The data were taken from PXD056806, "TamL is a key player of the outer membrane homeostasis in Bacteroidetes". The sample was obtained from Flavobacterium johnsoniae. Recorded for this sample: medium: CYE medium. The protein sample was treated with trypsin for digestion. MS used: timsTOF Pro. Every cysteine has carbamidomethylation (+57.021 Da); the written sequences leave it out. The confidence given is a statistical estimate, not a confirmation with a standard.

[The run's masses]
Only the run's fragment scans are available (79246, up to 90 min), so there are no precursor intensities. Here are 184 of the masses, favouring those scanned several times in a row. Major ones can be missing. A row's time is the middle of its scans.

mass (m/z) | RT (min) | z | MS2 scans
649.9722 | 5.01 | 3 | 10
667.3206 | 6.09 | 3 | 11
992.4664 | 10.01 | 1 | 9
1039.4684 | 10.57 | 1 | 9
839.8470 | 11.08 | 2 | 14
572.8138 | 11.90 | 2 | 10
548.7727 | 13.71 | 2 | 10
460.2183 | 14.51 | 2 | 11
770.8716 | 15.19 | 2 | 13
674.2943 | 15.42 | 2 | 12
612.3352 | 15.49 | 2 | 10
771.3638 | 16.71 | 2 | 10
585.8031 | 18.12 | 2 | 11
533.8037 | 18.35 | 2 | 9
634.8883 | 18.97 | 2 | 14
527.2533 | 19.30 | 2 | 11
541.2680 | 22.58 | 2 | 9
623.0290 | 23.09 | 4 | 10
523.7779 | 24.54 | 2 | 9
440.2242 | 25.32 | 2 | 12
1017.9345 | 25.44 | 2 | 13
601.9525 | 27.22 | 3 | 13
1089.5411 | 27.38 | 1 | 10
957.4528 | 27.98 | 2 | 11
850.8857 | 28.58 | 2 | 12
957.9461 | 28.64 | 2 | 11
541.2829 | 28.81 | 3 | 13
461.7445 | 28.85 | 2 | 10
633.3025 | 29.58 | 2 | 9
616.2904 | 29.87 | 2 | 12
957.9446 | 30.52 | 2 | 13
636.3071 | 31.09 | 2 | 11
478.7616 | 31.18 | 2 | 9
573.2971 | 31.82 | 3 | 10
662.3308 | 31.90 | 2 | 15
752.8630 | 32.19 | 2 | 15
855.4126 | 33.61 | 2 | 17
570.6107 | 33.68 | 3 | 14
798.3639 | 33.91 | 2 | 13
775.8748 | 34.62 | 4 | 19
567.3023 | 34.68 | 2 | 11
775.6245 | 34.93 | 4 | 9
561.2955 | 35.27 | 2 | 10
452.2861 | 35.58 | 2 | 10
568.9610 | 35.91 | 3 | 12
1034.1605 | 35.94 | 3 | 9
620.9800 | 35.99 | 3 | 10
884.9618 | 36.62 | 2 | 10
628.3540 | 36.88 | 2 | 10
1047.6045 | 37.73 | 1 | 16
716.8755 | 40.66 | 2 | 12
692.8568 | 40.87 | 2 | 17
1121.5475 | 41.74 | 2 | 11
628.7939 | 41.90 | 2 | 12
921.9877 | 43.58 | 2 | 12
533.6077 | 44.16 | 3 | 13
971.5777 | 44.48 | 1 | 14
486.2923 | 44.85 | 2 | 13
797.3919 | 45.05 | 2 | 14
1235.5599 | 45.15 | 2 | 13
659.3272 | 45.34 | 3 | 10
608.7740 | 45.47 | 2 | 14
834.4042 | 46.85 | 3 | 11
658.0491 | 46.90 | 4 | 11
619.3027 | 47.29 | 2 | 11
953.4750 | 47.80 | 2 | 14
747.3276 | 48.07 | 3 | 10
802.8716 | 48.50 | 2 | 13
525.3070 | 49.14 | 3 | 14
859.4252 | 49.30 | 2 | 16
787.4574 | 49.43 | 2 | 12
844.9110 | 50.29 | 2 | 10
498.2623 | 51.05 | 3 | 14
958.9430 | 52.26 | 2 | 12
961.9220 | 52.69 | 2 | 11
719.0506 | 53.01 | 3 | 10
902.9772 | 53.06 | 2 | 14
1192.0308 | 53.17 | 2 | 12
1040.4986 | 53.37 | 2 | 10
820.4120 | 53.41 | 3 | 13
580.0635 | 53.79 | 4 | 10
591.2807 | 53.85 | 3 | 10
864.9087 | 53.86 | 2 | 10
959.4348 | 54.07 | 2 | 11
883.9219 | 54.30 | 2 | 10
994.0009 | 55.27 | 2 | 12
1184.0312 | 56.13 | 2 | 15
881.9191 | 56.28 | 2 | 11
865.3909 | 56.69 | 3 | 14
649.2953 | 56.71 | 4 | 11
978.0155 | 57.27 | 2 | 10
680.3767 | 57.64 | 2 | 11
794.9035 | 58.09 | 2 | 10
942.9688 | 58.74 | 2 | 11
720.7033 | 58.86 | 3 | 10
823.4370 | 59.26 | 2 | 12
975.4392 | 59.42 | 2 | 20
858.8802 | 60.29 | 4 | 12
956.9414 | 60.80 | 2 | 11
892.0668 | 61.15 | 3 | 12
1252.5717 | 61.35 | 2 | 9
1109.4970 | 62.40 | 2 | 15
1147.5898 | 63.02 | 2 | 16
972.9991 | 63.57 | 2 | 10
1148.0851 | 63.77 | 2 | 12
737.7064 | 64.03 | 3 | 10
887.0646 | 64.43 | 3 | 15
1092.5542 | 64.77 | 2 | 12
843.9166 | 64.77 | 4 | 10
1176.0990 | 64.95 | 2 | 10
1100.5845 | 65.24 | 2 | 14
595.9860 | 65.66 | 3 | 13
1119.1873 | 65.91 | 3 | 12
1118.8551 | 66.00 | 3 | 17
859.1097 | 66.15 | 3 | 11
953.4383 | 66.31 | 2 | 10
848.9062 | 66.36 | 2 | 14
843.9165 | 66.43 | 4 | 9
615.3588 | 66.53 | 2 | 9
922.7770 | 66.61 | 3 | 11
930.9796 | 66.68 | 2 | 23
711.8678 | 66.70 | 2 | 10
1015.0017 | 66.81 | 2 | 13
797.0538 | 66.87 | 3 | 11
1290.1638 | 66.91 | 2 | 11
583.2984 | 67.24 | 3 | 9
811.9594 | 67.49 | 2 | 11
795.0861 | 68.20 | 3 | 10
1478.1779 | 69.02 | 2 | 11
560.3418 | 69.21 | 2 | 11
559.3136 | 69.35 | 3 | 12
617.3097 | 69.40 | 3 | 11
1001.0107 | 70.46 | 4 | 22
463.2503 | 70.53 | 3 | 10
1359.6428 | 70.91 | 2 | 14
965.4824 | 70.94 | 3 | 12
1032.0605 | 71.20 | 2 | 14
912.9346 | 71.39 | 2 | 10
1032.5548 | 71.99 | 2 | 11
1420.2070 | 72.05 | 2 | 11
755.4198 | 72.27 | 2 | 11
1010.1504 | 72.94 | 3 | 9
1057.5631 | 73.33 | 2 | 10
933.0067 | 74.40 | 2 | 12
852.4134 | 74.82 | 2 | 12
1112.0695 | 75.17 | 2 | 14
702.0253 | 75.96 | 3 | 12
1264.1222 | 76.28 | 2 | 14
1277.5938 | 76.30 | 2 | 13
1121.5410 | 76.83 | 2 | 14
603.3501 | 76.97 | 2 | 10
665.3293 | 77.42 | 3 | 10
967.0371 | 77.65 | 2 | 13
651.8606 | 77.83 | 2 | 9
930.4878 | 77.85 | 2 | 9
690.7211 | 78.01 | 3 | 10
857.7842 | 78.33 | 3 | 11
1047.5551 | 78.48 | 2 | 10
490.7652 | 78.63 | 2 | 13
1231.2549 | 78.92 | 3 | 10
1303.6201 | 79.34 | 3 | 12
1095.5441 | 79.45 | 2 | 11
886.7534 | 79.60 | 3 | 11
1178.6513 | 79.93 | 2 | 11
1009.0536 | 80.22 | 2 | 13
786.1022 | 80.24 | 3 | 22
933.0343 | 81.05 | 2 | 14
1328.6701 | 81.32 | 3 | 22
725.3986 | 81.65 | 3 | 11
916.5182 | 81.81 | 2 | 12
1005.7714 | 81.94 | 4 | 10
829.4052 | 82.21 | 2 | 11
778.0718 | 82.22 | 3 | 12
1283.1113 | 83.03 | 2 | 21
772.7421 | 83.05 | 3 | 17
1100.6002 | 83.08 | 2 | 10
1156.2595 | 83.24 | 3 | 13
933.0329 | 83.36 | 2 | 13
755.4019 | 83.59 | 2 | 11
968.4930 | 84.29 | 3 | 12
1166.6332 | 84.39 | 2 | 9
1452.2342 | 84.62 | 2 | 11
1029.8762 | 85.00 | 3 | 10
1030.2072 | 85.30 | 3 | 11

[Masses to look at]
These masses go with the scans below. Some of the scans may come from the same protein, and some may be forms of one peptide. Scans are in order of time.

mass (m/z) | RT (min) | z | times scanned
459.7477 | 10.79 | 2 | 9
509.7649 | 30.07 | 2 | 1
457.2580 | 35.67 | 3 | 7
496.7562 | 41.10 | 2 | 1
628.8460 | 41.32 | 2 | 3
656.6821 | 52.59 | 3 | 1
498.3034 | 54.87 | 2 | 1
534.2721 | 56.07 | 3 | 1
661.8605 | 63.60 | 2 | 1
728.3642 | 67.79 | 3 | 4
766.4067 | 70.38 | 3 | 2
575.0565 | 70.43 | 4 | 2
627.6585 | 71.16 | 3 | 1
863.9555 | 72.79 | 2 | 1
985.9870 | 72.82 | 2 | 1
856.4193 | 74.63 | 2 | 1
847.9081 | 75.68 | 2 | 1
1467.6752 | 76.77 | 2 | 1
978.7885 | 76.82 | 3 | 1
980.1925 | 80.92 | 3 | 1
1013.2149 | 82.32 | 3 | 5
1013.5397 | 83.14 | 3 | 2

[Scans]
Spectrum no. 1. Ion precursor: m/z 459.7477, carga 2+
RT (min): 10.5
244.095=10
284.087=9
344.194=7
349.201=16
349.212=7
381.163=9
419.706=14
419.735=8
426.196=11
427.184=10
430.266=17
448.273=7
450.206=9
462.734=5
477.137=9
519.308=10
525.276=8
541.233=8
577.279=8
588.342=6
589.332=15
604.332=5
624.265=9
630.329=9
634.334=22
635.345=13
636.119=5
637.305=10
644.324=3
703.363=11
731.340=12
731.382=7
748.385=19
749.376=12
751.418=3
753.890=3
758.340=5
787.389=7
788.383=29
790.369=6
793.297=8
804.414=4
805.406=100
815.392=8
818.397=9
Top candidate: unassigned

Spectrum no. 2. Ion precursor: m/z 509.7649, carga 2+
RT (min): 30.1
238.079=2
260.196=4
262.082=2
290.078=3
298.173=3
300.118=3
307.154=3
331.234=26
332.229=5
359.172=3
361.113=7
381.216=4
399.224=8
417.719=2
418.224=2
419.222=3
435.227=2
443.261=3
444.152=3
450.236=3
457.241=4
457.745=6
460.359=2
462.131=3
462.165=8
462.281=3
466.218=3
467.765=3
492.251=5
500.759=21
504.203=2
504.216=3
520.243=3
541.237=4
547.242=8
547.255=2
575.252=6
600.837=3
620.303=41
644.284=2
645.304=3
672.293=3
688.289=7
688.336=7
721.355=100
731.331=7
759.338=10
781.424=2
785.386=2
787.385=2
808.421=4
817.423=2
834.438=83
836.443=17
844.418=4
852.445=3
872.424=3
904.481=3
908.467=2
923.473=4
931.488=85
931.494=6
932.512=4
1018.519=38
Top candidate: SPLTCEALK
Est. probability: 99%
From: DNA-directed RNA polymerase subunit beta' (rpoC, A5FIJ4)
Peak identities: y2 = 260.20 | internal CE = 290.08 | b3 = 298.17 | y3 = 331.23 | b4-H2O = 381.22 | b4 = 399.22 | y7 2+ = 417.72 | y7 2+ isotope = 418.22 | y8-H2O 2+ = 457.24 | internal TCEA = 462.17 | parent-H2O 2+ = 500.76 | b5-H2O = 541.24 | y5 = 620.30 | b6 = 688.29 | y6 = 721.36 | b7 = 759.34 | y7-NH3 = 817.42 | y7 = 834.44 | a8 = 844.42 | b8 = 872.42 | y8 = 931.49 | parent = 1018.52

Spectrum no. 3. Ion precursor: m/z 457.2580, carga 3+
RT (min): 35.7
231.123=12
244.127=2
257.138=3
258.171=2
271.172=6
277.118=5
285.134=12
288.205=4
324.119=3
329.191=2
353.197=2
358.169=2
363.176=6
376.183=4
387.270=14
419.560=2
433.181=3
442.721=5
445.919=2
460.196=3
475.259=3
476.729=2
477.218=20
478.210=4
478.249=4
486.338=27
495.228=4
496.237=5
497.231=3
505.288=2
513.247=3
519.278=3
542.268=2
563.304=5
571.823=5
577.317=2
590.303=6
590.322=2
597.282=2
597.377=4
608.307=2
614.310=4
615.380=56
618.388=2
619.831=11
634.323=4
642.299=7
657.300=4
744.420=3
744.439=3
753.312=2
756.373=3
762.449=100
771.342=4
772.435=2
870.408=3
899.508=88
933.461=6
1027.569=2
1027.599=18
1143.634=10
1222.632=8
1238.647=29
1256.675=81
Top candidate: INDKHFEVVIR
Est. probability: 99%
From: DNA-directed RNA polymerase subunit beta' (rpoC, A5FIJ4)
Peak identities: internal DK = 244.13 | internal HF-CO = 257.14 | y2-NH3 = 271.17 | internal FE = 277.12 | internal HF = 285.13 | y2 = 288.21 | internal NDK = 358.17 | internal FEV = 376.18 | y3 = 387.27 | y10 3+ = 419.56 | b7 2+ = 442.72 | y4 = 486.34 | internal NDKH = 495.23 | internal HFEV = 513.25 | internal KHFE = 542.27 | y9-NH3 2+ = 563.30 | y9 2+ = 571.82 | b5-H2O = 590.30 | y5-H2O = 597.38 | b5 = 608.31 | y5 = 615.38 | y10-H2O 2+ = 619.83 | y6-H2O = 744.44 | y6 = 762.45 | y7 = 899.51 | y8 = 1027.60 | y10-H2O = 1238.65 | y10 = 1256.68

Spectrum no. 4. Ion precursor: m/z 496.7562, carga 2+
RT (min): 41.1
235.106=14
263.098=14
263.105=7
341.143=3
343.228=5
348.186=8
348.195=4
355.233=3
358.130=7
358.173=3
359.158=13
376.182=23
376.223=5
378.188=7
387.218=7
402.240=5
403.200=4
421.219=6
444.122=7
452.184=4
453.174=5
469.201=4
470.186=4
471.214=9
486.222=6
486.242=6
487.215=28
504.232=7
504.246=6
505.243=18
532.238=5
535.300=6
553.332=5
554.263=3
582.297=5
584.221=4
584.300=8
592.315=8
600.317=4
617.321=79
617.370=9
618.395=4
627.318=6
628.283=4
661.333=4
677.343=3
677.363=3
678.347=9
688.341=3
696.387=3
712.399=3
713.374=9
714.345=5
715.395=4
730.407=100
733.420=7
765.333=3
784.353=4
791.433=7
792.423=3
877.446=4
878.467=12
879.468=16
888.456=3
Top candidate: DFILQNDK
Est. probability: 95%
From: DNA-directed RNA polymerase subunit beta' (rpoC, A5FIJ4)
Peak identities: a2 = 235.11 | b2 = 263.11 | a3 = 348.20 | internal ILQ = 355.23 | b3-H2O = 358.17 | y3-NH3 = 359.16 | b3 = 376.18 | y4-H2O = 486.22 | y4-NH3 = 487.22 | y4 = 504.25 | b5 = 617.32 | y6-H2O = 712.40 | b6-H2O = 713.37 | b6-NH3 = 714.35 | y6 = 730.41

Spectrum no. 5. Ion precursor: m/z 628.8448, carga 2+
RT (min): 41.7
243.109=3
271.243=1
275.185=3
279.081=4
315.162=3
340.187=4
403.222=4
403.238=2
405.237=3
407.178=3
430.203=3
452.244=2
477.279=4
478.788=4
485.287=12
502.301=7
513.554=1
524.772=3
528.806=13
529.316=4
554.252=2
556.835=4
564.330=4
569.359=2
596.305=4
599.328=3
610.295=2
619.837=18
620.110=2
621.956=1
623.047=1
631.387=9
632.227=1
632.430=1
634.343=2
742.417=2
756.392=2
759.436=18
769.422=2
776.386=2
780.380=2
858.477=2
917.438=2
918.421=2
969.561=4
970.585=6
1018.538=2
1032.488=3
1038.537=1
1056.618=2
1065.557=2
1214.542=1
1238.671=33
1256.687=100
Top candidate: EASPIEKVEVR
Est. probability: 99%
From: DNA-directed RNA polymerase subunit beta' (rpoC, A5FIJ4)
Peak identities: internal PIE = 340.19 | y3 = 403.22 | y8 2+ = 485.29 | y4 = 502.30 | y9 2+ = 528.81 | y10 2+ = 564.33 | parent-H2O 2+ = 619.84 | y6-NH3 = 742.42 | y6 = 759.44 | y8 = 969.56 | y9 = 1056.62 | b10-NH3 = 1065.56 | parent = 1256.69

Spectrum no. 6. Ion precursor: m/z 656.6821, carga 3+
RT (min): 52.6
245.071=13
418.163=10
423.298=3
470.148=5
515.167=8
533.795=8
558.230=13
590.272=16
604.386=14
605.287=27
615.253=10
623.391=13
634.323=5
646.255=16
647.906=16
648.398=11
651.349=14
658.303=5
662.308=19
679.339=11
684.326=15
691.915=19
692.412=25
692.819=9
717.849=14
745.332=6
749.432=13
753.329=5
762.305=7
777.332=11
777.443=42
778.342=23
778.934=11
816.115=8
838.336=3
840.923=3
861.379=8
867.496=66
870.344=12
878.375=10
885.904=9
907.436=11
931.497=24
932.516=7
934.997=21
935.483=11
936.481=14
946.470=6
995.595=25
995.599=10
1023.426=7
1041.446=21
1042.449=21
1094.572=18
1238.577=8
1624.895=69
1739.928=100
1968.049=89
Top candidate: VEDAGDSSVLKPGQIISPR
Est. probability: 85%
From: DNA-directed RNA polymerase subunit beta' (rpoC, A5FIJ4)
Peak identities: y11 2+ = 604.39 | y12 2+ = 647.91 | y15 2+ = 777.44 | y8 = 867.50 | y18 2+ = 935.00 | y9 = 995.60 | b13-NH3 = 1238.58 | y16 = 1624.90 | y17 = 1739.93 | parent = 1968.05

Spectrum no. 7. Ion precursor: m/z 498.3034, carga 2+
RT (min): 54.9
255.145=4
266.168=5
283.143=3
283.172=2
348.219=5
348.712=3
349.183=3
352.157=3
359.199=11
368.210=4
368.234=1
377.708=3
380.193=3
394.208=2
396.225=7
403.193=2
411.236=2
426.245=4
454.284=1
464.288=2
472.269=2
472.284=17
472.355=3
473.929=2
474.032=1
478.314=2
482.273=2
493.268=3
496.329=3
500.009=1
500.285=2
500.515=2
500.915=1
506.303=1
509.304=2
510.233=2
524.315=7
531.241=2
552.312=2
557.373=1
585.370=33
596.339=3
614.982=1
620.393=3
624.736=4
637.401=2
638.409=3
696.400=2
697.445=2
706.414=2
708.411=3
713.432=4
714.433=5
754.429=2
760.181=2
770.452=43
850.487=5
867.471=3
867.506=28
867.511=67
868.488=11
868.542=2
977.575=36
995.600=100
Top candidate: KPGQIISPR
Est. probability: 99%
From: DNA-directed RNA polymerase subunit beta' (rpoC, A5FIJ4)
Peak identities: y2-NH3 = 255.15 | b3 = 283.17 | y6-H2O 2+ = 348.22 | y6-NH3 2+ = 348.71 | y3 = 359.20 | b4-NH3 = 394.21 | internal PGQI = 396.23 | b4 = 411.24 | y4-H2O = 454.28 | y4 = 472.28 | b5-H2O = 506.30 | internal PGQII = 509.30 | b5 = 524.32 | y5 = 585.37 | internal PGQIIS = 596.34 | b6 = 637.40 | y6-NH3 = 696.40 | b7-H2O = 706.41 | y6 = 713.43 | y7 = 770.45 | y8-NH3 = 850.49 | y8 = 867.51 | parent = 995.60

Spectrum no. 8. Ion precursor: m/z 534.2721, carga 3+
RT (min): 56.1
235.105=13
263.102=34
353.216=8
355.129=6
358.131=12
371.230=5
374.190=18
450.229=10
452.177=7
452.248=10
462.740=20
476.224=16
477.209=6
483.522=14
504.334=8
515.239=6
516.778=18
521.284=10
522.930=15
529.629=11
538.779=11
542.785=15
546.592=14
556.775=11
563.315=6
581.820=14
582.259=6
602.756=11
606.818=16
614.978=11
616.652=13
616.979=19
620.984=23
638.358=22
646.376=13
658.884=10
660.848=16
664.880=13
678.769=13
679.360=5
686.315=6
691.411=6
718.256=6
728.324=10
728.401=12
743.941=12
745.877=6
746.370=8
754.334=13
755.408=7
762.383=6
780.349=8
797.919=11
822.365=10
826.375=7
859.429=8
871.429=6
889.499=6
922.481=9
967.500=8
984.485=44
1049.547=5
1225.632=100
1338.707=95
Top candidate: DFILQNDKLYGM[Oxidation]K
Est. probability: 90%
From: DNA-directed RNA polymerase subunit beta' (rpoC, A5FIJ4)
Peak identities: a2 = 235.11 | b2 = 263.10 | y9 2+ = 556.78 | y11-H2O 2+ = 660.85 | y6-CH4SO = 691.41 | y6 = 755.41 | y8 = 984.49 | y10 = 1225.63 | y11 = 1338.71

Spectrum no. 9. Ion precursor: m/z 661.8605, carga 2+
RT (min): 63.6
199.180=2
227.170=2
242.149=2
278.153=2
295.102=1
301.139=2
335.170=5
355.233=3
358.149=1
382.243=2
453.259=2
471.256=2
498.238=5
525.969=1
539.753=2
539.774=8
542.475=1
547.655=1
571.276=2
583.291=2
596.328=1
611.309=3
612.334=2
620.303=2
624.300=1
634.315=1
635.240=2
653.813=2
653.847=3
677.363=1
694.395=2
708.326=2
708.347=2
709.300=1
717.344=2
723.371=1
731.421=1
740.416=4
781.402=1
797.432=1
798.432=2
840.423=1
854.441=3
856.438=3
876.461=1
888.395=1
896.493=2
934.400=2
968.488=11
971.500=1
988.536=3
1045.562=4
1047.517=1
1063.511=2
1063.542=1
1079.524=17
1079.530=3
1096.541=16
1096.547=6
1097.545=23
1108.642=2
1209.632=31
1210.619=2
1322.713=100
Top candidate: ILQNDKLYGMK
Est. probability: 99%
From: DNA-directed RNA polymerase subunit beta' (rpoC, A5FIJ4)
Peak identities: a2 = 199.18 | y2 = 278.15 | y3 = 335.17 | b3 = 355.23 | internal NDKL = 471.26 | y4 = 498.24 | y9-H2O 2+ = 539.77 | b6-H2O = 694.40 | y7 = 854.44 | y8 = 968.49 | b8 = 988.54 | b9 = 1045.56 | y9-NH3 = 1079.52 | y9 = 1096.55 | y10 = 1209.63 | parent = 1322.71

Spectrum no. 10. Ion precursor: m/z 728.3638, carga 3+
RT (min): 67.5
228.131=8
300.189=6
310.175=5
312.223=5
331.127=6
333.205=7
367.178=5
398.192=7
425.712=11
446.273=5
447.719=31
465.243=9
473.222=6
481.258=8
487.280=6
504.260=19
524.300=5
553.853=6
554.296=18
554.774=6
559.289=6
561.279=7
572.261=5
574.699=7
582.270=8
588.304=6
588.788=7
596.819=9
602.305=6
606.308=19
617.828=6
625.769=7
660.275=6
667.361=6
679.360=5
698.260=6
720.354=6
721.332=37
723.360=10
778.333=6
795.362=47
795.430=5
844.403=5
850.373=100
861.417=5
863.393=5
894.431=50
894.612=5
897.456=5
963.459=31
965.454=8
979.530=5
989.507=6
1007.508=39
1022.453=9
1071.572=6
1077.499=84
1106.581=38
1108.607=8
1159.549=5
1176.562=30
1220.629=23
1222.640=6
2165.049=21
Top candidate: LHDVSQDVIVNIEDCGTLR
Est. probability: 99%
From: DNA-directed RNA polymerase subunit beta' (rpoC, A5FIJ4)
Peak identities: internal SQD = 331.13 | b7 2+ = 398.19 | y4 = 446.27 | b8 2+ = 447.72 | b4 = 465.24 | y8-H2O 2+ = 473.22 | b9 2+ = 504.26 | y10 2+ = 588.79 | b11-NH3 2+ = 602.31 | y5 = 606.31 | b12 2+ = 667.36 | y6 = 721.33 | b13-NH3 2+ = 723.36 | b7-NH3 = 778.33 | b7 = 795.36 | y7 = 850.37 | b8 = 894.43 | y8 = 963.46 | b9-H2O = 989.51 | b9 = 1007.51 | y9 = 1077.50 | b10 = 1106.58 | y10-NH3 = 1159.55 | y10 = 1176.56 | b11 = 1220.63

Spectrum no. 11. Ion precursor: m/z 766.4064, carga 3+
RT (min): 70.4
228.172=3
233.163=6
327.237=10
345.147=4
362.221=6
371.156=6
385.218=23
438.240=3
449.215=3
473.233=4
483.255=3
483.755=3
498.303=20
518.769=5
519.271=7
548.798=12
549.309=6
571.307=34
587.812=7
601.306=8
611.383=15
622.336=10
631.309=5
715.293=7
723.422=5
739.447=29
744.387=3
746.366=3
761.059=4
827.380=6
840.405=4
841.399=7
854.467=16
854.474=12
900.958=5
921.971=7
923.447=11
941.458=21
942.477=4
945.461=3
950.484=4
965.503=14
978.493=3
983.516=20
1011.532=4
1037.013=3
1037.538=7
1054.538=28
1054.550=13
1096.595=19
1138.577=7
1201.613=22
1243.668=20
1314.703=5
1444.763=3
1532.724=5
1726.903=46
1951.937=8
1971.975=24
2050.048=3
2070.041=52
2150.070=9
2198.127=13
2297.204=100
Top candidate: VKVEDPGDTLFLEDQLIHTK
Est. probability: 99%
From: DNA-directed RNA polymerase subunit beta' (rpoC, A5FIJ4)
Peak identities: b2 = 228.17 | b3 = 327.24 | internal PGDT = 371.16 | y3 = 385.22 | y8-H2O 2+ = 483.26 | y8-NH3 2+ = 483.76 | y4 = 498.30 | b10-H2O 2+ = 518.77 | y9 2+ = 548.80 | b5 = 571.31 | b11 2+ = 601.31 | y5 = 611.38 | y10 2+ = 622.34 | internal PGDTLF = 631.31 | y6 = 739.45 | b8 = 840.41 | y7 = 854.47 | b9-H2O = 923.45 | b9 = 941.46 | y8-H2O = 965.50 | y8 = 983.52 | b10 = 1054.54 | y9 = 1096.60 | b11 = 1201.61 | y10 = 1243.67 | b12 = 1314.70 | y15 = 1726.90 | b18 = 2050.05 | y18 = 2070.04 | y19 = 2198.13 | parent = 2297.20

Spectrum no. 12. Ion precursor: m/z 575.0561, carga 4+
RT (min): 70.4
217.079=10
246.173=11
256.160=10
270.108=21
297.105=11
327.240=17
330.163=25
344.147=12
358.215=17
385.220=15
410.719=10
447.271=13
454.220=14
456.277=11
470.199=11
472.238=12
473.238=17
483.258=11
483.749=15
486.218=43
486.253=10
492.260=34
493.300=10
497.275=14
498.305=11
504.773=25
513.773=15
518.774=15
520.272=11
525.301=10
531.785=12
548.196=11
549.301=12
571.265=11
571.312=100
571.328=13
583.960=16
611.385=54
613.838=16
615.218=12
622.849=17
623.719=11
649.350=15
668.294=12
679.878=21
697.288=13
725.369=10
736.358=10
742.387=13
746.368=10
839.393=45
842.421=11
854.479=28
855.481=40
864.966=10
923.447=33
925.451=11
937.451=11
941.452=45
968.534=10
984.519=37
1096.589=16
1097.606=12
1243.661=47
The same neutral mass as scan 11, in a different charge state and at about the same time. Recurring here: scan 11's b5, b9, y3, y4, y5, y7, y9 and y10.
Top candidate: VKVEDPGDTLFLEDQLIHTK
Est. probability: 99%
From: DNA-directed RNA polymerase subunit beta' (rpoC, A5FIJ4)
Peak identities: internal DPG = 270.11 | b3 = 327.24 | internal DTL = 330.16 | internal VED = 344.15 | y3 = 385.22 | b4 = 456.28 | internal KVED = 472.24 | y8-H2O 2+ = 483.26 | y8-NH3 2+ = 483.75 | internal LEDQ = 486.22 | y8 2+ = 492.26 | y4 = 498.31 | b10-H2O 2+ = 518.77 | b5 = 571.31 | y5 = 611.39 | b12-NH3 2+ = 649.35 | b7 = 725.37 | y7 = 854.48 | b9-H2O = 923.45 | b9 = 941.45 | y9 = 1096.59 | y10 = 1243.66

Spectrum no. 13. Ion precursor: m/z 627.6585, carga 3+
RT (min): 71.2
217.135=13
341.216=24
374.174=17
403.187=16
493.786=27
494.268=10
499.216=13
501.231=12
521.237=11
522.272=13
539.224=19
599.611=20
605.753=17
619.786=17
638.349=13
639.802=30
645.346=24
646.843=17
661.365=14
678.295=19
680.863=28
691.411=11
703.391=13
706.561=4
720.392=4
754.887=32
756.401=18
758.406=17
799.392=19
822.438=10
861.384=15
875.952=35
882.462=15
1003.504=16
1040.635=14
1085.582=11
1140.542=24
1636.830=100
Top candidate: MIEFASTDVINLTDRR
Est. probability: 90%
From: Tryptophan 2,3-dioxygenase (BKM63_04830, A0A1J7CCK5)
Peak identities: a2 = 217.14 | internal INL = 341.22 | b3 = 374.17 | y8 2+ = 493.79 | b4 = 521.24 | y11 2+ = 645.35 | y12 2+ = 680.86 | y14 = 1636.83

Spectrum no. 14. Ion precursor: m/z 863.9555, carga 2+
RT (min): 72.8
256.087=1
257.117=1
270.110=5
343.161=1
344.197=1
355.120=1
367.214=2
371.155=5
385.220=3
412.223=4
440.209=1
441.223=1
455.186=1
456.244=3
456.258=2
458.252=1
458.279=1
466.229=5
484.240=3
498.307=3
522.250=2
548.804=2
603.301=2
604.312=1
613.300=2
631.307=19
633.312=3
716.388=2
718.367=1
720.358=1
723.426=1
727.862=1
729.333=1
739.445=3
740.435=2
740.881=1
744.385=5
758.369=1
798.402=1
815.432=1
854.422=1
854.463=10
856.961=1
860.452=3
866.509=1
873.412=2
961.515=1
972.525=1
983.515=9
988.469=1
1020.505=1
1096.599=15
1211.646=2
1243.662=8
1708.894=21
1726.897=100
Relative to scan 12, this peptide measures about 570.30 Da lighter. Shared peaks include scan 12's y3, y4, y7, y9 and y10. Shifted by that mass: that scan's b9 to 371.16 (b4 here).
Top candidate: PGDTLFLEDQLIHTK
Est. probability: 99%
From: DNA-directed RNA polymerase subunit beta' (rpoC, A5FIJ4)
Peak identities: b3 = 270.11 | a4 = 343.16 | y3-H2O = 367.21 | b4 = 371.16 | y3 = 385.22 | a5 = 456.24 | b5-H2O = 466.23 | b5 = 484.24 | y4 = 498.31 | y9 2+ = 548.80 | b6-H2O = 613.30 | b6 = 631.31 | y6 = 739.45 | b7 = 744.39 | y14 2+ = 815.43 | y7 = 854.46 | y8 = 983.52 | b9 = 988.47 | y9 = 1096.60 | y10 = 1243.66 | parent = 1726.90

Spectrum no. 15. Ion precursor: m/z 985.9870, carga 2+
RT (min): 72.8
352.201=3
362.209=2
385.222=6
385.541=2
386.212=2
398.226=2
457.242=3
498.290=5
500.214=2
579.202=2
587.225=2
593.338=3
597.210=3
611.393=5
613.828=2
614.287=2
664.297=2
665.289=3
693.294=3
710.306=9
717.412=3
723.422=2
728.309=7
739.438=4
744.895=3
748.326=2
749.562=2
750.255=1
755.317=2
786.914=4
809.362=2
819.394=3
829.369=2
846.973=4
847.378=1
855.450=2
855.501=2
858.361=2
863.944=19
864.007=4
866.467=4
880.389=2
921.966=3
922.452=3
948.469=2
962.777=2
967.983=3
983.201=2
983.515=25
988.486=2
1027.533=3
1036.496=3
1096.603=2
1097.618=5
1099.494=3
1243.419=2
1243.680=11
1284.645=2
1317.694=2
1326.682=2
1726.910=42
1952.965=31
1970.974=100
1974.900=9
Against scan 14, this peptide measures about 244.06 Da heavier. Recurring here: that scan's y3, y6, y8, y9 and y10. Moved by the same mass: that scan's b5 to 728.31 (b7 here).
Top candidate: EDPGDTLFLEDQLIHTK
Est. probability: 99%
From: DNA-directed RNA polymerase subunit beta' (rpoC, A5FIJ4)
Peak identities: internal IHT = 352.20 | internal TLF = 362.21 | y3 = 385.22 | b6-H2O = 597.21 | y5 = 611.39 | y10-NH3 2+ = 613.83 | b7-H2O = 710.31 | b7 = 728.31 | y6 = 739.44 | y13 2+ = 786.91 | y15-NH3 2+ = 855.45 | y15 2+ = 863.94 | y8 = 983.52 | y9 = 1096.60 | b10-H2O = 1099.49 | y10 = 1243.68 | y15 = 1726.91 | parent = 1970.97

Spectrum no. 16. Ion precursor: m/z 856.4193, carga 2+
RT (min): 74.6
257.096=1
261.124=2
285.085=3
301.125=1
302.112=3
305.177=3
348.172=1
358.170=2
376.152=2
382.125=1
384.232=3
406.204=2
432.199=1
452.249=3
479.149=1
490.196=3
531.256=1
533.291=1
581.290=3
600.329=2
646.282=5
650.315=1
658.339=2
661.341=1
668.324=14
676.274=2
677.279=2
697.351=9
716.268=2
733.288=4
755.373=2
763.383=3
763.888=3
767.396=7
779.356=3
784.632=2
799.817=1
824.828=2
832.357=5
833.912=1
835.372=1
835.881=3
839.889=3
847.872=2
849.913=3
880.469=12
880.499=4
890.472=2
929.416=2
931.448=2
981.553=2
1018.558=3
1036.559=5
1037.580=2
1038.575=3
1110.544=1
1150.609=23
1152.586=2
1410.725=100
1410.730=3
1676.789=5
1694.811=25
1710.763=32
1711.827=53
Top candidate: WDPYNGVIVSEFTGK
Est. probability: 99%
From: DNA-directed RNA polymerase subunit beta' (rpoC, A5FIJ4)
Peak identities: internal PY = 261.12 | b2 = 302.11 | y3 = 305.18 | internal DPY = 376.15 | y4 = 452.25 | internal PYNGV = 531.26 | y5 = 581.29 | y6-H2O = 650.32 | y6 = 668.32 | b5 = 676.27 | y13-NH3 2+ = 697.35 | b6-NH3 = 716.27 | b6 = 733.29 | y14 2+ = 763.38 | y14 2+ isotope = 763.89 | y7 = 767.40 | b7 = 832.36 | y8 = 880.47 | y10-H2O = 1018.56 | y10 = 1036.56 | y11 = 1150.61 | y13 = 1410.73 | parent = 1711.83

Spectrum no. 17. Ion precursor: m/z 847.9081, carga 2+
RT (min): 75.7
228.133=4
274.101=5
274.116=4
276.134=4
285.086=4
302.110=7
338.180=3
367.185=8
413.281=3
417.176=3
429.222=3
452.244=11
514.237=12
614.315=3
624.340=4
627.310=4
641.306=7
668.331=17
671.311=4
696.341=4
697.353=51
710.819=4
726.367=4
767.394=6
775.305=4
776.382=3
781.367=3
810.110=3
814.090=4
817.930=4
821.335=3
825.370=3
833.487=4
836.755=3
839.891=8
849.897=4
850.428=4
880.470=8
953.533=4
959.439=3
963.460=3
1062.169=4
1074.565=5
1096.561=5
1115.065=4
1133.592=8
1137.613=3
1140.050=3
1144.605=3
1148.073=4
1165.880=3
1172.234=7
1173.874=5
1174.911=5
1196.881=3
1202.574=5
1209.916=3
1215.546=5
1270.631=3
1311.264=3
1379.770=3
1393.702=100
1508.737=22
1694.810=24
Relative to scan 16, this peptide measures about 17.02 Da lighter. Shared peaks include that scan's b2, y4, y6, y7 and y8. Moved by the same mass: scan 16's y11 to 1133.59, y13 to 1393.70.
Top candidate: WDPYN[Ammonia-loss]GVIVSEFTGK
Est. probability: 70%
From: DNA-directed RNA polymerase subunit beta' (rpoC, A5FIJ4), if the peptide is right
Peak identities: a2 = 274.12 | b2 = 302.11 | internal YN[Ammonia-loss]GV = 417.18 | y4 = 452.24 | y6 = 668.33 | y13 2+ = 697.35 | y7 = 767.39 | y8 = 880.47 | y11 = 1133.59 | y13 = 1393.70 | y14 = 1508.74 | parent = 1694.81

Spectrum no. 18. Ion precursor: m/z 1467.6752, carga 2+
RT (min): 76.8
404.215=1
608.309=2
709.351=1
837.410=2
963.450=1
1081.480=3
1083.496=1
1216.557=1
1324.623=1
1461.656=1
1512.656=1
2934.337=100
Top candidate: IAYEDLEQGQSFMVEIDEQTGFQEK
Est. probability: 90%
From: DNA-directed RNA polymerase subunit beta' (rpoC, A5FIJ4)
Peak identities: y3 = 404.22 | y5 = 608.31 | y6 = 709.35 | y7 = 837.41 | y9 = 1081.48 | b11-H2O = 1216.56 | b13 = 1512.66 | parent = 2934.34

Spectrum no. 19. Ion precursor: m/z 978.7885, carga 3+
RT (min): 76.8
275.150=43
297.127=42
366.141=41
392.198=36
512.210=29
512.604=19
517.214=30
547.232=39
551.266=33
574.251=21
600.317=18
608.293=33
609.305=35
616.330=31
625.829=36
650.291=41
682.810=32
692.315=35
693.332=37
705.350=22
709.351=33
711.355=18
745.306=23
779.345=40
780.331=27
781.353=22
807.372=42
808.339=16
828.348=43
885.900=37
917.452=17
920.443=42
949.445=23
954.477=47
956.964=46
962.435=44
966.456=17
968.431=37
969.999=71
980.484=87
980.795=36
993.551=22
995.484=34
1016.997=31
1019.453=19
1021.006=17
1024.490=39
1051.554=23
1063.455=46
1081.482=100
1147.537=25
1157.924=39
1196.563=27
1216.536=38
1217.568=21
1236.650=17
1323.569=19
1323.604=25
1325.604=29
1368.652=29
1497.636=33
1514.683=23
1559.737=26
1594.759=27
Top candidate: IAYEDLEQGQSFMVEIDEQTGFQEK
Est. probability: 90%
From: DNA-directed RNA polymerase subunit beta' (rpoC, A5FIJ4)
Peak identities: b5-H2O = 574.25 | y5 = 608.29 | y6-NH3 = 692.32 | b6 = 705.35 | y6 = 709.35 | y15-NH3 2+ = 885.90 | y8-NH3 = 949.45 | b8 = 962.44 | y8 = 966.46 | b9 = 1019.45 | y9-H2O = 1063.46 | y9 = 1081.48 | b10 = 1147.54 | b11-H2O = 1216.54 | y11 = 1323.60

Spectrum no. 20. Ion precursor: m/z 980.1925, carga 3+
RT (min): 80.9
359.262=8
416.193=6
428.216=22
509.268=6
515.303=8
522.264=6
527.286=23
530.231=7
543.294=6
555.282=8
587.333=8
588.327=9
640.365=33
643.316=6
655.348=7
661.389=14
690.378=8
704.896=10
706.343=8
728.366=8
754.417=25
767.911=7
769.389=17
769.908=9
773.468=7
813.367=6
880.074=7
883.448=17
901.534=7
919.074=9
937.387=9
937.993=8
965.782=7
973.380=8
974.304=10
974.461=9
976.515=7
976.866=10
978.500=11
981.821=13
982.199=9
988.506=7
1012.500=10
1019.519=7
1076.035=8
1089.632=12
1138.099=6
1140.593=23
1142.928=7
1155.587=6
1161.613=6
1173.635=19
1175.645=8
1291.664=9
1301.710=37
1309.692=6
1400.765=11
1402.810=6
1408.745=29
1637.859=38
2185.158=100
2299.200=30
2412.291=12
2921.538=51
Top candidate: ALQDVINPLTNEVMVQSGQQITEAIVK
Est. probability: 90%
From: DNA-directed RNA polymerase subunit beta' (rpoC, A5FIJ4)
Peak identities: y3 = 359.26 | b4 = 428.22 | b5-H2O = 509.27 | y9 2+ = 515.30 | b5 = 527.29 | internal PLTNE = 555.28 | y11 2+ = 587.33 | b6 = 640.37 | b7 = 754.42 | y7 = 773.47 | y8 = 901.53 | b11-H2O = 1161.61 | y11 = 1173.64 | b12-NH3 = 1291.66 | y12 = 1301.71 | y13 = 1400.77 | b15 = 1637.86 | y20 = 2185.16 | y21 = 2299.20 | y22 = 2412.29

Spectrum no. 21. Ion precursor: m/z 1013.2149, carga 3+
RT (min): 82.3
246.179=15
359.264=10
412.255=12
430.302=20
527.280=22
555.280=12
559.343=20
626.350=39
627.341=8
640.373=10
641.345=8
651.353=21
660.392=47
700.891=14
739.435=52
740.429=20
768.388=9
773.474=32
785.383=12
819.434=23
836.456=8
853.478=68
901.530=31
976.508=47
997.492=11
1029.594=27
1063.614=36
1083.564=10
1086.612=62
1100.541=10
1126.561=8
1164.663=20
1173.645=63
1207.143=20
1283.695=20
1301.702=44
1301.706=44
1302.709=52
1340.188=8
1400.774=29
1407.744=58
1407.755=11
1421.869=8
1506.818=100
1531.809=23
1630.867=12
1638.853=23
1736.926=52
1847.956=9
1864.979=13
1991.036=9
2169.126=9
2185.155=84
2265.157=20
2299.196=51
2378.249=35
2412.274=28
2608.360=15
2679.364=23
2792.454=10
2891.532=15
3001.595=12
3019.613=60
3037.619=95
Against scan 20, this peptide measures about 99.07 Da heavier. The peaks in common include that scan's y7, y8, y11, y12, y13, y20, y21 and y22. Shifted by that mass: scan 20's b4 to 527.28 (b5 here), b5 to 626.35 (b6 here), b6 to 739.44 (b7 here), b7 to 853.48 (b8 here), b15 to 1736.93 (b16 here).
Top candidate: VALQDVINPLTNEVMVQSGQQITEAIVK
Est. probability: 99%
From: DNA-directed RNA polymerase subunit beta' (rpoC, A5FIJ4)
Peak identities: y2 = 246.18 | y3 = 359.26 | b4 = 412.26 | y4 = 430.30 | b5 = 527.28 | internal PLTNE = 555.28 | y5 = 559.34 | b6 = 626.35 | y12 2+ = 651.35 | y6 = 660.39 | y13 2+ = 700.89 | b7 = 739.44 | y7 = 773.47 | b8-NH3 = 836.46 | b8 = 853.48 | y8 = 901.53 | y9 = 1029.59 | b10 = 1063.61 | y10 = 1086.61 | b11 = 1164.66 | y11 = 1173.65 | y12-H2O = 1283.70 | y12 = 1301.71 | y12 isotope = 1302.71 | y13 = 1400.77 | b13 = 1407.74 | b14 = 1506.82 | y14 = 1531.81 | y15 = 1630.87 | b16 = 1736.93 | b17-NH3 = 1847.96 | b17 = 1864.98 | b19-H2O = 1991.04 | y20 = 2185.16 | b21 = 2265.16 | y21 = 2299.20 | b22 = 2378.25 | y22 = 2412.27 | b25 = 2679.36 | b26 = 2792.45 | b27 = 2891.53 | parent = 3037.62

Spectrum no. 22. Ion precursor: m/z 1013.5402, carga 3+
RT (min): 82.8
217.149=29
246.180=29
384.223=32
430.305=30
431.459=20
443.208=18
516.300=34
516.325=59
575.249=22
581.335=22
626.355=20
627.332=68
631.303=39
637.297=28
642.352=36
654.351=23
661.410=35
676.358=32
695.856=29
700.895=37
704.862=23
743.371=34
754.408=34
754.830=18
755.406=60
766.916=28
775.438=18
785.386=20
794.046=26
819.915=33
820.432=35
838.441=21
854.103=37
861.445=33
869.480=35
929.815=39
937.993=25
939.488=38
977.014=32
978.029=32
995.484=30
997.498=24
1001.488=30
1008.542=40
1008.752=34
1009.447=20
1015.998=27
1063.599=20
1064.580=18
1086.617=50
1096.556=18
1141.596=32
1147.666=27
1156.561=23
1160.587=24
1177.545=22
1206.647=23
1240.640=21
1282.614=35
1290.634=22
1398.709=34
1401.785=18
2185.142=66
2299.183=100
Relative to scan 21, this peptide measures about 0.98 Da heavier. The peaks in common include that scan's y2, y4, y10, y13 2+, y20 and y21. Moved by the same mass: scan 21's b6 to 627.33, b10 to 1064.58.
Top candidate: VALQ[Deamidated]DVINPLTNEVMVQSGQQITEAIVK
Est. probability: 70%
Other contenders: VALQDVIN[Deamidated]PLTNEVMVQSGQQITEAIVK (confidence 5%)
From: DNA-directed RNA polymerase subunit beta' (rpoC, A5FIJ4), if the peptide is right
Peak identities (best match): y2 = 246.18 | y4 = 430.31 | b6 = 627.33 | y12-H2O 2+ = 642.35 | y13 2+ = 700.90 | b10 = 1064.58 | y10 = 1086.62 | y21-NH3 2+ = 1141.60 | y22 2+ = 1206.65 | y20 = 2185.14 | y21 = 2299.18

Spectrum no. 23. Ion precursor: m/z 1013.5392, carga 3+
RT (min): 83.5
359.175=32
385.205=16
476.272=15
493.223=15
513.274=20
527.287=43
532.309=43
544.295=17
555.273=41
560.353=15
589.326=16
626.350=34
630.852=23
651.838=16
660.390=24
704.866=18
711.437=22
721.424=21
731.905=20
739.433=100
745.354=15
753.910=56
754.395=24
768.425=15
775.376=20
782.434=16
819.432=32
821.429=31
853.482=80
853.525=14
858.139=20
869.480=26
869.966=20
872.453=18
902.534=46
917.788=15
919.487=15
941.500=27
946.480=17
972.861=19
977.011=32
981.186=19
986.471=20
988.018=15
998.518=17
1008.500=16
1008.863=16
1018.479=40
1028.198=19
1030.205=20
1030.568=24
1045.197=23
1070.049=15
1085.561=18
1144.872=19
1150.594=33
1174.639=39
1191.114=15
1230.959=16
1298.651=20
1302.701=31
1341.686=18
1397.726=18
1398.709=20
Relative to scan 21, the neutral mass is about 0.97 Da heavier. Recurring here: that scan's b5, b6, b7, b8 and y6. Shifted by that mass, divided by the ion's charge: that scan's y9 to 1030.57, y11 to 1174.64, y12 to 1302.70, y12 2+ to 651.84.
Top candidate: VALQDVINPLTNEVMVQSGQQ[Deamidated]ITEAIVK
Est. probability: 80%
Other contenders: VALQDVINPLTNEVMVQSGQ[Deamidated]QITEAIVK (confidence 5%)
From: DNA-directed RNA polymerase subunit beta' (rpoC, A5FIJ4)
Peak identities (best match): internal MVQ = 359.18 | b5 = 527.29 | y10 2+ = 544.30 | internal PLTNE = 555.27 | b6 = 626.35 | y12 2+ = 651.84 | y6 = 660.39 | a7 = 711.44 | b7-H2O = 721.42 | b7 = 739.43 | b8 = 853.48 | y16-NH3 2+ = 872.45 | y8 = 902.53 | y9 = 1030.57 | y21 2+ = 1150.59 | y11 = 1174.64 | y12 = 1302.70

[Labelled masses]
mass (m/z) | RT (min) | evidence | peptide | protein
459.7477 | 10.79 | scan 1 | unknown | -
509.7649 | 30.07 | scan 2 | SPLTCEALK | rpoC
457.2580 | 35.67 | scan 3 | INDKHFEVVIR | rpoC
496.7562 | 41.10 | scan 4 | DFILQNDK | rpoC
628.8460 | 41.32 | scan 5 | EASPIEKVEVR | rpoC
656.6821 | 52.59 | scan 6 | VEDAGDSSVLKPGQIISPR | rpoC
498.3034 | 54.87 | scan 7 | KPGQIISPR | rpoC
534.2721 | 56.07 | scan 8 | DFILQNDKLYGM[Oxidation]K | rpoC
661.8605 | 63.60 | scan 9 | ILQNDKLYGMK | rpoC
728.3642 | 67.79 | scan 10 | LHDVSQDVIVNIEDCGTLR | rpoC
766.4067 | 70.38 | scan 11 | VKVEDPGDTLFLEDQLIHTK | rpoC
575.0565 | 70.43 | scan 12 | VKVEDPGDTLFLEDQLIHTK | rpoC
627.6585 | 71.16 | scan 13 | MIEFASTDVINLTDRR | Tryptophan 2,3-dioxygenase (A0A1J7CCK5)
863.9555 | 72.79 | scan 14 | PGDTLFLEDQLIHTK | rpoC
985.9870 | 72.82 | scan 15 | EDPGDTLFLEDQLIHTK | rpoC
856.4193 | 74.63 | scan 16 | WDPYNGVIVSEFTGK | rpoC
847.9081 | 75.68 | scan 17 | WDPYN[Ammonia-loss]GVIVSEFTGK (uncertain) | rpoC, if the peptide is right
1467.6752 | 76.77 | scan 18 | IAYEDLEQGQSFMVEIDEQTGFQEK | rpoC
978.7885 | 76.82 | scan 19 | IAYEDLEQGQSFMVEIDEQTGFQEK | rpoC
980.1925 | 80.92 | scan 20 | ALQDVINPLTNEVMVQSGQQITEAIVK | rpoC
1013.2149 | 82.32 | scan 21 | VALQDVINPLTNEVMVQSGQQITEAIVK | rpoC
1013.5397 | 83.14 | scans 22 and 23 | VALQDVINPLTNEVMVQSGQQ[Deamidated]ITEAIVK (site uncertain) | rpoC

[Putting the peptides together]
- Scans 2, 3, 4, 5, 6, 7, 8, 9, 10, 11, 12, 14, 15, 16, 18, 19, 20, 21 and 23: 16 peptides of DNA-directed RNA polymerase subunit beta' (rpoC, A5FIJ4). These scans cover residues 815-833, 858-885, 888-907, 1040-1079, 1254-1264, 1270-1302 and 1304-1322 of its 1436 residues. Scans 17 and 22 may belong here too.